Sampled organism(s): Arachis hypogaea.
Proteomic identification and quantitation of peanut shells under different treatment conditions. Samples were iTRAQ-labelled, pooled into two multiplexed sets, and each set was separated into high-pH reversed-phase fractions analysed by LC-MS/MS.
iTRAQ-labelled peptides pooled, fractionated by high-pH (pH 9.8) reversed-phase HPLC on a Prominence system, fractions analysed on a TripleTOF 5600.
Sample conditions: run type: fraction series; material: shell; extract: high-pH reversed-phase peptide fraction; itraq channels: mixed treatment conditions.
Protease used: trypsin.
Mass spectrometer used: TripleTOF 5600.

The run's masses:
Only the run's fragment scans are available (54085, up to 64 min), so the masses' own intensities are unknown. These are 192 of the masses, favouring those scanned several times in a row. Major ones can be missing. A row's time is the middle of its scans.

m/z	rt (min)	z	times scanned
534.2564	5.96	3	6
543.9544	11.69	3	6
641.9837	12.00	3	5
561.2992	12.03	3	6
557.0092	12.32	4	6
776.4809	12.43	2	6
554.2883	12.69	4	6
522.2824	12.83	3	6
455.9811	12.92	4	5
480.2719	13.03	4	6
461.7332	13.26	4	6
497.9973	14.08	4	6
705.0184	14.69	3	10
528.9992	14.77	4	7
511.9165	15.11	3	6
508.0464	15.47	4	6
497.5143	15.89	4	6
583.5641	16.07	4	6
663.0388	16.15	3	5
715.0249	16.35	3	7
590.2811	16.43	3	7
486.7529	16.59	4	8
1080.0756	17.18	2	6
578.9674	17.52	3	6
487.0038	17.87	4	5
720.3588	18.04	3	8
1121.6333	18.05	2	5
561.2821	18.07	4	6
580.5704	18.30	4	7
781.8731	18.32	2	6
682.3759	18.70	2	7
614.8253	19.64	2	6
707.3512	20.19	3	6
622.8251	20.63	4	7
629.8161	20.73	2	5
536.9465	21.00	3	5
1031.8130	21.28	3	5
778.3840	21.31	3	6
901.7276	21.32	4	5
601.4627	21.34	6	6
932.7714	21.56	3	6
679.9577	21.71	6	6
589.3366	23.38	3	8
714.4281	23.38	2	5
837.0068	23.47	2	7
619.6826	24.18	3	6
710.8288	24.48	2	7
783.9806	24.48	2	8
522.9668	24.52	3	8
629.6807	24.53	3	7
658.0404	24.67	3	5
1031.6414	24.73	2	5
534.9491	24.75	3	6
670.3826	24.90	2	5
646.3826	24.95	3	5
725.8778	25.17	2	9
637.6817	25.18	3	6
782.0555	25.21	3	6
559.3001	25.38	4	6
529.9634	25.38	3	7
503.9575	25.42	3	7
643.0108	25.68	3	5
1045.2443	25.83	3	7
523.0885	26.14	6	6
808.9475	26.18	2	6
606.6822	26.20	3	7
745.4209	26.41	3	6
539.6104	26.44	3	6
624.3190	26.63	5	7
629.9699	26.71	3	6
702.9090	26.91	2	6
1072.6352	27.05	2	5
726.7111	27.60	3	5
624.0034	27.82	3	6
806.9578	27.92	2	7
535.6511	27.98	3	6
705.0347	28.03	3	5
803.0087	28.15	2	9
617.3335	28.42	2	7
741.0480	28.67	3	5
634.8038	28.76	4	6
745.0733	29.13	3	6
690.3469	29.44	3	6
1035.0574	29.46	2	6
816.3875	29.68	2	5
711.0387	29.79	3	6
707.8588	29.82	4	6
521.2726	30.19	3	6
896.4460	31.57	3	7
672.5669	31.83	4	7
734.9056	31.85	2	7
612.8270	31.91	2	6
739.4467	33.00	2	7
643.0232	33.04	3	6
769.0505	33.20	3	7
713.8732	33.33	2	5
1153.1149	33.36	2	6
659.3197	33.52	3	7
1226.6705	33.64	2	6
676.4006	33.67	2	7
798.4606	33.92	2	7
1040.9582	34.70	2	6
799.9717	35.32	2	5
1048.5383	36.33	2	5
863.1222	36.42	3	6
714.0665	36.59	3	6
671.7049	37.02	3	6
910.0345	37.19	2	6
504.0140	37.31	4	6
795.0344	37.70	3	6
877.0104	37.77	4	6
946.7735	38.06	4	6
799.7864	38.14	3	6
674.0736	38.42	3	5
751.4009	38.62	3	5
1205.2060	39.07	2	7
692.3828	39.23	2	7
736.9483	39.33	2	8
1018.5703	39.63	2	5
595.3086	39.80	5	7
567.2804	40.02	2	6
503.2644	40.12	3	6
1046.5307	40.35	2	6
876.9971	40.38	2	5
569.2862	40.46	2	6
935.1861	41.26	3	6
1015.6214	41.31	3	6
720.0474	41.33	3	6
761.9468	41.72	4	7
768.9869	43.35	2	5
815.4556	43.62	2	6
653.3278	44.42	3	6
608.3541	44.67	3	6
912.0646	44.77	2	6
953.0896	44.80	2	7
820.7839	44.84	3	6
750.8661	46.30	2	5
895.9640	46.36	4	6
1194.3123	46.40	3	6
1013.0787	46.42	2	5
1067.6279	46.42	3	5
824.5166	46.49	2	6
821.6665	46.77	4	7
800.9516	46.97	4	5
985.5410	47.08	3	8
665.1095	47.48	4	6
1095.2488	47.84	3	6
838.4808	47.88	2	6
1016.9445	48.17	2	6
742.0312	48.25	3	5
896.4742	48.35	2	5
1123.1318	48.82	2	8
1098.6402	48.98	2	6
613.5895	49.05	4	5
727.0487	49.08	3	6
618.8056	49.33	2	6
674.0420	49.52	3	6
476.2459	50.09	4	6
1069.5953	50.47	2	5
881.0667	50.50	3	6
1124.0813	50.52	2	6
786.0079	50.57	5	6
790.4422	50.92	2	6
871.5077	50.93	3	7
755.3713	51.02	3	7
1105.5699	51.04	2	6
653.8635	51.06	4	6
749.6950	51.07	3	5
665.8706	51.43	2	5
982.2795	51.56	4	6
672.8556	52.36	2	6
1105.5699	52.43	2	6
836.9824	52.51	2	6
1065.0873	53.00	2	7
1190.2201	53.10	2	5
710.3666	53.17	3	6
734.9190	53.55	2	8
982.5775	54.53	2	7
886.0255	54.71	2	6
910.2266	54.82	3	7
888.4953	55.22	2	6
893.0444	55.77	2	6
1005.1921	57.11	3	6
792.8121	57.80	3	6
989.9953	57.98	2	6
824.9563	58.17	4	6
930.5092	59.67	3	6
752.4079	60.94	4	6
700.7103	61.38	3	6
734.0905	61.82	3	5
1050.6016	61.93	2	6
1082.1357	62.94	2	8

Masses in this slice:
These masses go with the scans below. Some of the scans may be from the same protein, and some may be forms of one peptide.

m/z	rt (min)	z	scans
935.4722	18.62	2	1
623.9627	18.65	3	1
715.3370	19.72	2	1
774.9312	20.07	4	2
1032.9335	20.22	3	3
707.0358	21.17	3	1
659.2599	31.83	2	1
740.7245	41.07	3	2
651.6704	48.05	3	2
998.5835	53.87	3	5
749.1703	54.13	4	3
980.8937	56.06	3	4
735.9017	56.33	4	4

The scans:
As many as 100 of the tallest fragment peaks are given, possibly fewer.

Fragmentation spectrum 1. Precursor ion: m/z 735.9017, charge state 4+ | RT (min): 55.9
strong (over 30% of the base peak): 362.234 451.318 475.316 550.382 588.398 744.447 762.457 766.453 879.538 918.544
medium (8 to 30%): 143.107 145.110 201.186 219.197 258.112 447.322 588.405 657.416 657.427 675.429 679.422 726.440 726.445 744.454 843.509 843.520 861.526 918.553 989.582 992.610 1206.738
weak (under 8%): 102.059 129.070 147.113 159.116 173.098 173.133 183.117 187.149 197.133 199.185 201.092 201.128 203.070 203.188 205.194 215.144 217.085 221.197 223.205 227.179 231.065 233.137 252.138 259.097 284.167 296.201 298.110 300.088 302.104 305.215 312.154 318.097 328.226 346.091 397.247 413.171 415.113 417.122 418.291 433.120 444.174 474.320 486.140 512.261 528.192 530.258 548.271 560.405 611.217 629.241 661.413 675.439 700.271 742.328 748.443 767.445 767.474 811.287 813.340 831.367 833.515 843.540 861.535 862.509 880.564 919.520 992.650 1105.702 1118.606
Identified fragments: {"y1 +K[iTRAQ8plex]": 451.32, "y2 +V": 550.38, "y3 +E": 679.42, "y4 +S": 766.45, "y5 +L": 879.54, "y6 +L": 992.61, "y7 +L": 1105.70, "y8 +T": 1206.74, "b1 +[iTRAQ8plex]-G": 362.23, "b2 +I": 475.32, "b3 +L": 588.41, "b4 +S": 675.43, "b5 +S": 762.46, "b6 +V": 861.54, "b7 +G": 918.55, "b8 +A": 989.58, "b9 +E": 1118.61, "y3-H2O": 661.41, "y4-H2O": 748.44, "y5-NH3": 862.51, "b4-H2O": 657.43, "b5-H2O": 744.45, "b6-H2O": 843.52, "a2": 447.32, "a3": 560.41, "internal ADDD": 417.12}
Matches:
  [iTRAQ8plex]-GILSSVGAEADDDSITLLLSEVK[iTRAQ8plex], 99%

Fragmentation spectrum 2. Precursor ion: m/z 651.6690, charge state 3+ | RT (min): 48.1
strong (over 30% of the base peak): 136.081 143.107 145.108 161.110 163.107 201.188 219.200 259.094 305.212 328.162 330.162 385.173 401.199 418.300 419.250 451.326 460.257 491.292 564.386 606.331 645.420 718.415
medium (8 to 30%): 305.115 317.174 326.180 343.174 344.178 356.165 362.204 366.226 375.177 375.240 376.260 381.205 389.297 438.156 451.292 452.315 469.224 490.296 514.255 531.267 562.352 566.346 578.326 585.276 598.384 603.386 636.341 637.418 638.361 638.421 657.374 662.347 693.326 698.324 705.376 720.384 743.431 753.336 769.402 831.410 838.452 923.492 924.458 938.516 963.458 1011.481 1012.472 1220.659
Identified fragments: -
Matches: not identified

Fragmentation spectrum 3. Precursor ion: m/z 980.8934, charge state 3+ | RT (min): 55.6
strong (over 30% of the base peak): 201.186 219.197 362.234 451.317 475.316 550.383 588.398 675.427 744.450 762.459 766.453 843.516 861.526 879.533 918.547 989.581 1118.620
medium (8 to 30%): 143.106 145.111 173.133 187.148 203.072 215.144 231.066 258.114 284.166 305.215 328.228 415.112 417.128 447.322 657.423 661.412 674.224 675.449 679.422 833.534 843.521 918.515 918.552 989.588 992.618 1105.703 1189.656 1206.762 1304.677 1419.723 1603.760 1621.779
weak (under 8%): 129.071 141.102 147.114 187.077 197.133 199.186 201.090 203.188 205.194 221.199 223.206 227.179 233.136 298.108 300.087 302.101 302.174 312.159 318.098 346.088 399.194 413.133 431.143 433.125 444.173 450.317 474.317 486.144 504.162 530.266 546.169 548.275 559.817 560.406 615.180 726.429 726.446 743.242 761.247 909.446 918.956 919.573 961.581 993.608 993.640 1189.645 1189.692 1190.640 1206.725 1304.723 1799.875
The same neutral mass as scan 1, in a different charge state and at about the same time. The peaks in common include scan 1's y1, y2, y3, y4, y5, y6, y7 and y8.
Identified fragments: {"y1 +K[iTRAQ8plex]": 451.32, "y2 +V": 550.38, "y3 +E": 679.42, "y4 +S": 766.45, "y5 +L": 879.53, "y6 +L": 992.62, "y7 +L": 1105.70, "y8 +T": 1206.76, "b1 +[iTRAQ8plex]-G": 362.23, "b2 +I": 475.32, "b3 +L": 588.40, "b4 +S": 675.43, "b5 +S": 762.46, "b6 +V": 861.53, "b7 +G": 918.55, "b8 +A": 989.59, "b9 +E": 1118.62, "b10 +A": 1189.66, "b11 +D": 1304.68, "b12 +D": 1419.72, "b14 +DS": 1621.78, "y3-H2O": 661.41, "b4-H2O": 657.42, "b5-H2O": 744.45, "b6-H2O": 843.52, "b14-H2O": 1603.76, "a2": 447.32, "a3": 560.41, "a6": 833.53, "internal DDD": 346.09}
Matches:
  [iTRAQ8plex]-GILSSVGAEADDDSITLLLSEVK[iTRAQ8plex], 99%

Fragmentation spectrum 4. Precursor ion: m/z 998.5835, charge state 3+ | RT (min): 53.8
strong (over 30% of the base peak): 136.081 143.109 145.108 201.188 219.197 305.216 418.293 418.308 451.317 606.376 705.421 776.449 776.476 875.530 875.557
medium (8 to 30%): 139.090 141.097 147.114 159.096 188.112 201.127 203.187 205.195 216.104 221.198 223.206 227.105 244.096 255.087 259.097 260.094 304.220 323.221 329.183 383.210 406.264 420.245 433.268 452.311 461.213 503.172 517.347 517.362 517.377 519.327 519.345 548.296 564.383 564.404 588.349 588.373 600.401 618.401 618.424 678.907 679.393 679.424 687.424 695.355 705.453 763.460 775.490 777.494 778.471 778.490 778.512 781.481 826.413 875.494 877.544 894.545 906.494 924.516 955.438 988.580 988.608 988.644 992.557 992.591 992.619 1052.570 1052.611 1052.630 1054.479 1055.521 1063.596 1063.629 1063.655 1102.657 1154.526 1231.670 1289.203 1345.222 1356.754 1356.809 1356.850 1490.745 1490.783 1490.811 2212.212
Identified fragments: {"y1 +K[iTRAQ8plex]": 451.32, "y4 +LVD": 778.49, "y5 +V": 877.54, "y9": 1356.81, "y9 2+": 678.91, "b1 +[iTRAQ8plex]-L": 418.29, "b2 +V": 517.36, "b3 +T": 618.40, "b4 +Y": 781.48, "b5 +L": 894.55, "b3-H2O": 600.40, "b4-H2O": 763.46, "p-H2O 3+": 992.56}
Matches:
  [iTRAQ8plex]-LVTYLETAVEVDPERPVLVDK[iTRAQ8plex], 85%
Probable co-eluting peptide: [iTRAQ8plex]-TLSVAVINESGDINTIADVVDLK[iTRAQ8plex]/3 at m/z 998.91, with b2 519.35, b3 606.38, y3 679.42, b5 776.48, y6 992.59, y7 1063.63, b12 1490.78

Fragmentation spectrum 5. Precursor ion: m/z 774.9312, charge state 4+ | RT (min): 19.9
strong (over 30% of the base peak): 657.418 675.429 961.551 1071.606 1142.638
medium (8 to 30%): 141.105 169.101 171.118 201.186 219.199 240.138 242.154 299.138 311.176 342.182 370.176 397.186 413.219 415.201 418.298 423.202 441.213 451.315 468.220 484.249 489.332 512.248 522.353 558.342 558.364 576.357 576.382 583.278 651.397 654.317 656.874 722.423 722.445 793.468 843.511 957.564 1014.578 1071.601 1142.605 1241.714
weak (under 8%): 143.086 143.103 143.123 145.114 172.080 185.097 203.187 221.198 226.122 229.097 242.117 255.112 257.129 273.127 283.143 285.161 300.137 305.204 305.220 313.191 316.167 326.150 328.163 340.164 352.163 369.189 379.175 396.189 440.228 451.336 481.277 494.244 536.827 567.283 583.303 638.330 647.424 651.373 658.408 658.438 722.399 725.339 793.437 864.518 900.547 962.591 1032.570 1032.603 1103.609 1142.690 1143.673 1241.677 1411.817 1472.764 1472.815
Identified fragments: {"y1 +K[iTRAQ8plex]": 451.32, "y2 +A": 522.35, "y3 +E": 651.40, "y4 +A": 722.45, "y5 +A": 793.47, "y6 +A": 864.52, "y7 +P": 961.55, "y7 2+": 481.28, "y8 +A": 1032.60, "y14": 1472.82, "b1 +[iTRAQ8plex]-L": 418.30, "b2 +A": 489.33, "b3 +S": 576.36, "b4 +V": 675.43, "b6 +PA": 843.51, "b7 +G": 900.55, "b8 +G": 957.56, "b9 +G": 1014.58, "b10 +G": 1071.61, "b11 +A": 1142.64, "b12 +V": 1241.71, "b14 +AV": 1411.82, "b3-H2O": 558.36, "b4-H2O": 657.42}
Matches:
  [iTRAQ8plex]-LASVPAGGGGAVAVAAAPSGGAAAPAAAEAK[iTRAQ8plex], 99%

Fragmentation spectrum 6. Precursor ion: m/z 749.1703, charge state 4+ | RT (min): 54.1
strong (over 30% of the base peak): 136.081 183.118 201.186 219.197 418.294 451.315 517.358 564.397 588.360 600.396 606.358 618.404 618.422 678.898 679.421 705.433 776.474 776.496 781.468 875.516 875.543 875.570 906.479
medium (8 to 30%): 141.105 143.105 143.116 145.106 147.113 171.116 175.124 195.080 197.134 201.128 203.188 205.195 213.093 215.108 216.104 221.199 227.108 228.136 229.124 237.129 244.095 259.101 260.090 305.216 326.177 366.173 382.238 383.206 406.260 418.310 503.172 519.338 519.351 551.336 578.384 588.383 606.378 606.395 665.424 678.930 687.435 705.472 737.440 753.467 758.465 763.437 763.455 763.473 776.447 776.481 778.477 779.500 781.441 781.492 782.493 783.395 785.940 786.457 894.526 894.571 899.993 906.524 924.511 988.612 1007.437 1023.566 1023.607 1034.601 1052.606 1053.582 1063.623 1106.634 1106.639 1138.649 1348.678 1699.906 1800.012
Same neutral mass as scan 4, in a different charge state and at about the same time. The peaks in common include scan 4's b1, b2, b3, b4, y1, y4 and y9 2+.
Identified fragments: {"y1 +K[iTRAQ8plex]": 451.32, "y3 +VD": 665.42, "y4 +L": 778.48, "y9 2+": 678.90, "y11 2+ +VD": 785.94, "y13 2+ +VE": 899.99, "b1 +[iTRAQ8plex]-L": 418.29, "b2 +V": 517.36, "b3 +T": 618.40, "b4 +Y": 781.47, "b5 +L": 894.57, "b6 +E": 1023.61, "b3-H2O": 600.40, "b4-H2O": 763.47, "b7-H2O": 1106.64}
Matches:
  [iTRAQ8plex]-LVTYLETAVEVDPERPVLVDK[iTRAQ8plex], 85%
Probable co-eluting peptide: [iTRAQ8plex]-TLSVAVINESGDINTIADVVDLK[iTRAQ8plex]/4 at m/z 749.42, with b2 519.34, y2 564.40, y3 679.42, b5 776.47, b6 875.54, y7 1063.62

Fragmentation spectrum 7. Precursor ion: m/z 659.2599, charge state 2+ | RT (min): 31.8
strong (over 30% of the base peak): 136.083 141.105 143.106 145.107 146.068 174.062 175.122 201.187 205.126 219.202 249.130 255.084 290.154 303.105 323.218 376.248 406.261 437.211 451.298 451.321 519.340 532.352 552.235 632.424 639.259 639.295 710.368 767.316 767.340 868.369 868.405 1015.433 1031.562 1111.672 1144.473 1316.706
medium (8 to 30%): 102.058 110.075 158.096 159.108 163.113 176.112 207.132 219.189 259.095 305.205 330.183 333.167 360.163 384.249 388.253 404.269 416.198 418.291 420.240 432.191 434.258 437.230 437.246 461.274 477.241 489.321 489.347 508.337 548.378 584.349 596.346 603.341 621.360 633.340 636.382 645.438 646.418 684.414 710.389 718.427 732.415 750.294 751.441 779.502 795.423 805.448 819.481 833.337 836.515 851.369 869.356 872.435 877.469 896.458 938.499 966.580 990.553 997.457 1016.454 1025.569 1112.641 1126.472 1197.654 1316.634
Identified fragments: {"y3 +FDR": 437.21, "y4 +D": 552.24, "y5 +S": 639.26, "y6 +Q": 767.34, "y7 +T": 868.37, "y8 +F": 1015.43, "y9 +E": 1144.47, "b1 +[Acetyl]-M": 174.06, "b2 +E": 303.11, "y6-NH3": 750.29, "y7-NH3": 851.37, "y8-H2O": 997.46, "y9-H2O": 1126.47}
Matches:
  [Acetyl]-MEFTQSDFDR, 99%

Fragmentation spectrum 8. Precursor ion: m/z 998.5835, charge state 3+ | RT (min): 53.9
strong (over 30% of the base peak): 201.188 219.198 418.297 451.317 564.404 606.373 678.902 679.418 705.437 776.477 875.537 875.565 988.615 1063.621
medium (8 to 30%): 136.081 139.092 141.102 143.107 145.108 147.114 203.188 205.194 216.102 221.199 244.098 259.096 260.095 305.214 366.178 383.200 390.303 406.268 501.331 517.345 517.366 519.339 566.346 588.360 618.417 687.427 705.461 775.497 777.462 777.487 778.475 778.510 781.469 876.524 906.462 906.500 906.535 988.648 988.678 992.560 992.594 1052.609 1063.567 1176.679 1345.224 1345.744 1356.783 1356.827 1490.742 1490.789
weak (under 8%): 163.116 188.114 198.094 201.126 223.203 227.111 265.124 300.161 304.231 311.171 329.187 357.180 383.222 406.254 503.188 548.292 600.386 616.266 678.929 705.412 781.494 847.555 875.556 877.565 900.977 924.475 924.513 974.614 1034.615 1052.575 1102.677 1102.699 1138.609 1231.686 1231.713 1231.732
Same precursor as scan 4 and at about the same time. Recurring here: scan 4's b1, b2, b4, y1, y5, y9 and y9 2+.
Identified fragments: {"y1 +K[iTRAQ8plex]": 451.32, "y2 +D": 566.35, "y4 +LV": 778.51, "y5 +V": 877.57, "y6 +P": 974.61, "y9 +PER": 1356.83, "y9 2+": 678.90, "b1 +[iTRAQ8plex]-L": 418.30, "b2 +V": 517.37, "b3 +T": 618.42, "b4 +Y": 781.47, "a1": 390.30, "p-H2O 3+": 992.56, "tag ion": 305.21}
Matches:
  [iTRAQ8plex]-LVTYLETAVEVDPERPVLVDK[iTRAQ8plex], 98%
Probable co-eluting peptide: [iTRAQ8plex]-TLSVAVINESGDINTIADVVDLK[iTRAQ8plex]/3 at m/z 998.91, with y2 564.40, b3 606.37, b5 776.48, b6 875.56, y6 992.59, b8 1102.68, b9 1231.71

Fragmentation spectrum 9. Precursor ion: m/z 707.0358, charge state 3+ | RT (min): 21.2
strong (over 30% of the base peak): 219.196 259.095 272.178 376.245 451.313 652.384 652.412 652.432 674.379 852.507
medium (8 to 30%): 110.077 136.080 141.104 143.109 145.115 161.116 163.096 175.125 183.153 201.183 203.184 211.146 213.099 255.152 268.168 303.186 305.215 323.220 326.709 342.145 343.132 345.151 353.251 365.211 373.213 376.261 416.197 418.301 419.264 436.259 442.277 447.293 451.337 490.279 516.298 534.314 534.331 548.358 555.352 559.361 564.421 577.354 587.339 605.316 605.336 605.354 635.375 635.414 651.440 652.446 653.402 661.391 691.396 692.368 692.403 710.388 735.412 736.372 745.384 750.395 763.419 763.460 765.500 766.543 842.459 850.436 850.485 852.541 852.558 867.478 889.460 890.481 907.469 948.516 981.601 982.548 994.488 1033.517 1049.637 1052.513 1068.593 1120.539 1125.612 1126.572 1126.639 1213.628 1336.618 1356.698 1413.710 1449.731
Identified fragments: {"y4": 442.28, "y5 +L": 555.35, "y6 +P": 652.41, "y6 2+": 326.71, "y7 +L": 765.50, "y8 +S": 852.54, "y10 +SE": 1068.59, "y11 +G": 1125.61, "y14 +SGS": 1356.70, "b1 +[iTRAQ8plex]-A": 376.25, "b2 +A": 447.29, "b3 +S": 534.31, "b4 +A": 605.35, "b6 +SA": 763.42, "b7 +S": 850.44, "b8 +G": 907.47, "b9 +S": 994.49, "y6-NH3": 635.38, "b3-H2O": 516.30, "b4-H2O": 587.34, "b5-H2O": 674.38, "b8-H2O": 889.46, "b10-H2O": 1033.52, "b11-H2O": 1120.54, "b13-H2O": 1336.62, "b14-H2O": 1449.73, "a4": 577.35}
Matches:
  [iTRAQ8plex]-AASASASGSGSESLPLGLPR, 99%

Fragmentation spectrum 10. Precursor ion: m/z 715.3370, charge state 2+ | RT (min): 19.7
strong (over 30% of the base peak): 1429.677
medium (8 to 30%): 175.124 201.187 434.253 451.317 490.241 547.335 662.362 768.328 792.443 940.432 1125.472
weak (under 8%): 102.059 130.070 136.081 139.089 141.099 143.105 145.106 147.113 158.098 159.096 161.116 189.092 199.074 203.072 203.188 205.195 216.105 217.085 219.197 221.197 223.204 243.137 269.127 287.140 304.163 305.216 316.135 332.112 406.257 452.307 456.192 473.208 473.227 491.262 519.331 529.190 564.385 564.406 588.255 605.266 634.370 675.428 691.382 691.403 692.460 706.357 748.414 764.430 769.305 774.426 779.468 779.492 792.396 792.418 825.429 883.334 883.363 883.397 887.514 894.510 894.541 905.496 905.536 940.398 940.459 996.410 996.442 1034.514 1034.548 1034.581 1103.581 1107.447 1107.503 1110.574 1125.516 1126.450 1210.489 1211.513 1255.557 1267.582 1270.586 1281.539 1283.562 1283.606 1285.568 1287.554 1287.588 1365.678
Identified fragments: {"y2 +ER": 304.16, "y3 +W": 490.24, "y4 +D": 605.27, "y5 +Y": 768.33, "y6 +D": 883.36, "y7 +L": 996.44, "b1 +[iTRAQ8plex]-E": 434.25, "b2 +L": 547.34, "b3 +D": 662.36, "b4 +Y": 825.43, "b5 +D": 940.46, "b7 +WE": 1255.56, "y2-NH3": 287.14, "y3-NH3": 473.21, "a1": 406.26, "a3": 634.37, "p-H2O 2+": 706.36}
Matches:
  [iTRAQ8plex]-ELDYDWER, 99%

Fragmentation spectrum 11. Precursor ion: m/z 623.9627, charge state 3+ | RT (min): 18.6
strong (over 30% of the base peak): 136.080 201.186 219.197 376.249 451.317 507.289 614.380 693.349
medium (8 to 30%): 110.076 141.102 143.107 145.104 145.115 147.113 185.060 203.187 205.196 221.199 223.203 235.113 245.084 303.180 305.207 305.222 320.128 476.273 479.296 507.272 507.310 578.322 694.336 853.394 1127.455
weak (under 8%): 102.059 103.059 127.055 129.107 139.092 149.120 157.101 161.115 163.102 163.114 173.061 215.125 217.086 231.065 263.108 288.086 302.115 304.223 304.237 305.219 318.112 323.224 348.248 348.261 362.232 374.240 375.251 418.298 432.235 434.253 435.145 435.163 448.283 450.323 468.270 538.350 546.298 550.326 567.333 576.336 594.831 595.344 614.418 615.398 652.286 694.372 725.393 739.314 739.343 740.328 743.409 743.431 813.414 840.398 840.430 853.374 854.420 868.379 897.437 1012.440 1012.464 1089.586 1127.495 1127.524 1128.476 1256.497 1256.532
Identified fragments: {"y1 +K[iTRAQ8plex]": 451.32, "y2 +Y": 614.38, "y3 +E": 743.43, "b1 +[iTRAQ8plex]-A": 376.25, "b2 +M": 507.29, "b3 +A": 578.32, "b4 +D": 693.35, "b5 +F": 840.43, "b6 +G": 897.44, "b7 +D": 1012.46, "b8 +D": 1127.50, "b9 +E": 1256.53, "y10-NH3 2+": 739.31, "a1": 348.26, "a2": 479.30, "a3": 550.33, "internal MAD": 318.11}
Matches:
  [iTRAQ8plex]-AMADFGDDEYK[iTRAQ8plex], 99%

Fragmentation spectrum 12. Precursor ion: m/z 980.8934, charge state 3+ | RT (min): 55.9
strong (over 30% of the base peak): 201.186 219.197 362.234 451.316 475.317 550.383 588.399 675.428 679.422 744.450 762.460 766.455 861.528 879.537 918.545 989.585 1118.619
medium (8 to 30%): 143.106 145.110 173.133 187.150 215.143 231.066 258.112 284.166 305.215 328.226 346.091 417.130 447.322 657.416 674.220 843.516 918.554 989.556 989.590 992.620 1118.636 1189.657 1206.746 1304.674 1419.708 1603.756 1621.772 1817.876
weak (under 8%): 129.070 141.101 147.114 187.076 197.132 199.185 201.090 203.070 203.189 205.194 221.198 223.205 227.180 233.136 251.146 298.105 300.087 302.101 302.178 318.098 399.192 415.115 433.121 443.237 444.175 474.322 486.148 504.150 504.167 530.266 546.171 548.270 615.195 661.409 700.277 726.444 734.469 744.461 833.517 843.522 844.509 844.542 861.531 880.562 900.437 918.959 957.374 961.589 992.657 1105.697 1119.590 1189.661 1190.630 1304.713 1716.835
The same precursor as scan 3 and at about the same time. Recurring here: scan 3's y1, y2, y3, y4, y5, y6, y7 and y8.
Identified fragments: {"y1 +K[iTRAQ8plex]": 451.32, "y2 +V": 550.38, "y3 +E": 679.42, "y4 +S": 766.46, "y5 +L": 879.54, "y6 +L": 992.62, "y7 +L": 1105.70, "y8 +T": 1206.75, "b1 +[iTRAQ8plex]-G": 362.23, "b2 +I": 475.32, "b3 +L": 588.40, "b4 +S": 675.43, "b5 +S": 762.46, "b6 +V": 861.53, "b7 +G": 918.55, "b8 +A": 989.59, "b9 +E": 1118.64, "b10 +A": 1189.66, "b11 +D": 1304.71, "b12 +D": 1419.71, "b14 +DS": 1621.77, "y3-H2O": 661.41, "b4-H2O": 657.42, "b5-H2O": 744.45, "b6-H2O": 843.52, "b14-H2O": 1603.76, "b15-H2O": 1716.84, "b16-H2O": 1817.88, "a2": 447.32, "a5": 734.47, "a8": 961.59}
Matches:
  [iTRAQ8plex]-GILSSVGAEADDDSITLLLSEVK[iTRAQ8plex], 99%

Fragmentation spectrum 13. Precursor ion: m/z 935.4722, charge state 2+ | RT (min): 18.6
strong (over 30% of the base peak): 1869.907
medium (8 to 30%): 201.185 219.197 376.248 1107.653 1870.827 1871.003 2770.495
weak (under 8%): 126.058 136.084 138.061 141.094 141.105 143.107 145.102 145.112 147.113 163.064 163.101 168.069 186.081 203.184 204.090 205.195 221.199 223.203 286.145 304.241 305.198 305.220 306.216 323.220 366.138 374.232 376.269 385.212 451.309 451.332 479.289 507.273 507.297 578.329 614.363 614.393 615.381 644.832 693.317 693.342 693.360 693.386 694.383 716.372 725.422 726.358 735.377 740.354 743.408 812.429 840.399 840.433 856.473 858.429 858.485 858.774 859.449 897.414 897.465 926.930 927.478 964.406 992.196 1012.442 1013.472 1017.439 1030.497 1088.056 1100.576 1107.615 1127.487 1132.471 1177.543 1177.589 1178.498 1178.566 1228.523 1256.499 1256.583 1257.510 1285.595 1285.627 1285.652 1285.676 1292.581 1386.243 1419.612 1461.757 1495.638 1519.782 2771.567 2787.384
Same neutral mass as scan 11, at another charge and at about the same time. Recurring here: that scan's b1, b2, b3, b4, b5, b8 and y2.
Identified fragments: {"y2 +YK[iTRAQ8plex]": 614.39, "y6": 1030.50, "y7 +F": 1177.59, "y8 +D": 1292.58, "b1 +[iTRAQ8plex]-A": 376.25, "b2 +M": 507.30, "b3 +A": 578.33, "b4 +D": 693.36, "b5 +F": 840.43, "b6 +G": 897.47, "b8 +DD": 1127.49, "b10 +EY": 1419.61, "y3-H2O": 725.42, "y6-NH3": 1013.47, "a2": 479.29, "a5": 812.43, "p-NH3 2+": 926.93}
Matches:
  [iTRAQ8plex]-AMADFGDDEYK[iTRAQ8plex], 90%

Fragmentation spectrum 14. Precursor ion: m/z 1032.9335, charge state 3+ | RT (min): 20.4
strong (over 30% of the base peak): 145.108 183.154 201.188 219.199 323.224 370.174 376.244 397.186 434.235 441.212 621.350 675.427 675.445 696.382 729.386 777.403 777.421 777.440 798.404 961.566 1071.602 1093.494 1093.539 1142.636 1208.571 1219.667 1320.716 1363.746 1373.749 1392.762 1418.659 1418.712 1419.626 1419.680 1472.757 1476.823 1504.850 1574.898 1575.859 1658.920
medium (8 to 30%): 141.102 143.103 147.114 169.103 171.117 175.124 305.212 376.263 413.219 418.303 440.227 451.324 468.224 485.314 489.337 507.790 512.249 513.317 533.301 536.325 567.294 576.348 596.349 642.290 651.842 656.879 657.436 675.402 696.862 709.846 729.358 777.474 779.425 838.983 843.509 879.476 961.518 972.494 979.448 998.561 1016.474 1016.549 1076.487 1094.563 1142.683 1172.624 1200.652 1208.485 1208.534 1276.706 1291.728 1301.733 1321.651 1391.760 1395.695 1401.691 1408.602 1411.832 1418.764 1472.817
The same neutral mass as scan 5, at another charge. Shared peaks include that scan's b4, b6, b10, b11, b14, y1, y7 and y14.
Identified fragments: {"y1 +K[iTRAQ8plex]": 451.32, "y7": 961.57, "y14": 1472.82, "b1 +[iTRAQ8plex]-L": 418.30, "b2 +A": 489.34, "b4 +SV": 675.43, "b6 +PA": 843.51, "b10": 1071.60, "b11 +A": 1142.64, "b14 +VAV": 1411.83, "y8-H2O 2+": 507.79, "b4-H2O": 657.44, "tag ion": 305.21}
Matches:
  [iTRAQ8plex]-LASVPAGGGGAVAVAAAPSGGAAAPAAAEAK[iTRAQ8plex], 90%

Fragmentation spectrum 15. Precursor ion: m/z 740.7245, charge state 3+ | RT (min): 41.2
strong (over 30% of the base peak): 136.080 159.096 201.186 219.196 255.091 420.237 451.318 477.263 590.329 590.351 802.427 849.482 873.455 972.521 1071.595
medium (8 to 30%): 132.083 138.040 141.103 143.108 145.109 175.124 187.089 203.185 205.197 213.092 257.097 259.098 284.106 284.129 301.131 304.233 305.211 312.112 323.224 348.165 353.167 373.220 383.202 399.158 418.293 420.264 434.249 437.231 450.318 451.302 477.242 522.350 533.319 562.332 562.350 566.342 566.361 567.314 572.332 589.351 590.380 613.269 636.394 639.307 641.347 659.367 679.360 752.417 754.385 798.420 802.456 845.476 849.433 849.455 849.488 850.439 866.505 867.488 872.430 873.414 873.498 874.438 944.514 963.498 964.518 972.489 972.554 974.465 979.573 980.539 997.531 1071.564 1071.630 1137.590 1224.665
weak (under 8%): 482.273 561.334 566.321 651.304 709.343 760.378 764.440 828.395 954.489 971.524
Identified fragments: {"y1 +K[iTRAQ8plex]": 451.32, "y2 +D": 566.34, "y3 +W": 752.42, "y4 +P": 849.48, "y5 2+ +N": 482.27, "b1 +[iTRAQ8plex]-D": 420.24, "b2 +G": 477.26, "b3 +L": 590.35, "b5 +PD": 802.43, "b6 +A": 873.46, "b7 +V": 972.52, "b8 +V": 1071.60, "b3-H2O": 572.33, "a3": 562.35, "tag ion": 305.21}
Matches:
  [iTRAQ8plex]-DGLPDAVVWNPWDK[iTRAQ8plex], 99%

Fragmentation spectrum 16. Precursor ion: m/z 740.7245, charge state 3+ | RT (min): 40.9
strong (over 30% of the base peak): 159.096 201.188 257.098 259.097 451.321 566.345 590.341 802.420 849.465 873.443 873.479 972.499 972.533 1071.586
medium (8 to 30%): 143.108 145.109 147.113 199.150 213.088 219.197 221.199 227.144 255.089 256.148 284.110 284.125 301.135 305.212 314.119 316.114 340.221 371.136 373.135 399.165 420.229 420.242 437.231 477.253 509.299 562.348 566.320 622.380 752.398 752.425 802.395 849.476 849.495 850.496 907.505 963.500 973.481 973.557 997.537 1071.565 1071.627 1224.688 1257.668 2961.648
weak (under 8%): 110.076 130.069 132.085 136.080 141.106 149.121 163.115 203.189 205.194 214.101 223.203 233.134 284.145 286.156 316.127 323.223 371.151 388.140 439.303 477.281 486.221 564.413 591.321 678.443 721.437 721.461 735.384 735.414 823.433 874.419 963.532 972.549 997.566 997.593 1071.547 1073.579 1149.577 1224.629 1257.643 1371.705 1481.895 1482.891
Same precursor as scan 15 and at about the same time. The peaks in common include scan 15's b3, b5, b7, b8, y1, y2, y3 and y4.
Identified fragments: {"y1 +K[iTRAQ8plex]": 451.32, "y2 +D": 566.35, "y3 +W": 752.43, "y4 +P": 849.48, "y5 +N": 963.53, "y6 +W": 1149.58, "b1 +[iTRAQ8plex]-D": 420.24, "b2 +G": 477.25, "b3 +L": 590.34, "b5 +PD": 802.42, "b6 +A": 873.48, "b7 +V": 972.53, "b8 +V": 1071.59, "b9 +W": 1257.67, "b10 +N": 1371.71, "y3-NH3": 735.38, "a3": 562.35, "internal PDA": 284.13, "internal PWD": 399.17, "tag ion": 305.21}
Matches:
  [iTRAQ8plex]-DGLPDAVVWNPWDK[iTRAQ8plex], 99%

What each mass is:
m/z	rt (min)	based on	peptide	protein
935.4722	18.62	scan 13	[iTRAQ8plex]-AMADFGDDEYK[iTRAQ8plex]	glucose-6-phosphate 1-epimerase (A0A444ZI52)
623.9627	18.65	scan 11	[iTRAQ8plex]-AMADFGDDEYK[iTRAQ8plex]	glucose-6-phosphate 1-epimerase (A0A444ZI52)
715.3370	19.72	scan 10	[iTRAQ8plex]-ELDYDWER	Carbamoyl phosphate synthase arginine-specific large chain, chloroplastic (A0A444Y823)
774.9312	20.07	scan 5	[iTRAQ8plex]-LASVPAGGGGAVAVAAAPSGGAAAPAAAEAK[iTRAQ8plex]	60S acidic ribosomal protein (A0A444Z788)
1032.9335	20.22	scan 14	[iTRAQ8plex]-LASVPAGGGGAVAVAAAPSGGAAAPAAAEAK[iTRAQ8plex]	60S acidic ribosomal protein (A0A444Z788)
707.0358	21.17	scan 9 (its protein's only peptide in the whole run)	[iTRAQ8plex]-AASASASGSGSESLPLGLPR	60S ribosomal protein L2, mitochondrial (A0A445D9Z7) (rests on one peptide)
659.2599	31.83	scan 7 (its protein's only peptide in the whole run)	[Acetyl]-MEFTQSDFDR	Mitochondrial import receptor subunit TOM20 (A0A445B9X9) (rests on one peptide)
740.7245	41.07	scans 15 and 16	[iTRAQ8plex]-DGLPDAVVWNPWDK[iTRAQ8plex]	glucose-6-phosphate 1-epimerase (A0A444ZI52)
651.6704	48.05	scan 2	unknown	-
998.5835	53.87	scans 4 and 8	[iTRAQ8plex]-LVTYLETAVEVDPERPVLVDK[iTRAQ8plex]	Carbamoyl phosphate synthase arginine-specific large chain, chloroplastic (A0A444Y823)
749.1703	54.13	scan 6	[iTRAQ8plex]-LVTYLETAVEVDPERPVLVDK[iTRAQ8plex]	Carbamoyl phosphate synthase arginine-specific large chain, chloroplastic (A0A444Y823)
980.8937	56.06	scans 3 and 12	[iTRAQ8plex]-GILSSVGAEADDDSITLLLSEVK[iTRAQ8plex]	60S acidic ribosomal protein (A0A444Z788)
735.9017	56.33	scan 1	[iTRAQ8plex]-GILSSVGAEADDDSITLLLSEVK[iTRAQ8plex]	60S acidic ribosomal protein (A0A444Z788)

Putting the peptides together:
- Scans 1, 3, 5, 12 and 14: 2 peptides of 60S acidic ribosomal protein (Ahy_B05g078484, A0A444Z788). These scans cover residues 25-47 and 62-92 of its 113 residues.
- Scans 4, 6, 8 and 10: 2 peptides of Carbamoyl phosphate synthase arginine-specific large chain, chloroplastic (Ahy_B08g094124, A0A444Y823). These scans cover residues 504-511 and 834-854 of its 1178 residues.
- Scans 11, 13, 15 and 16: 2 peptides of glucose-6-phosphate 1-epimerase (Ahy_B04g070652, A0A444ZI52). These scans cover residues 275-288 and 292-302 of its 351 residues.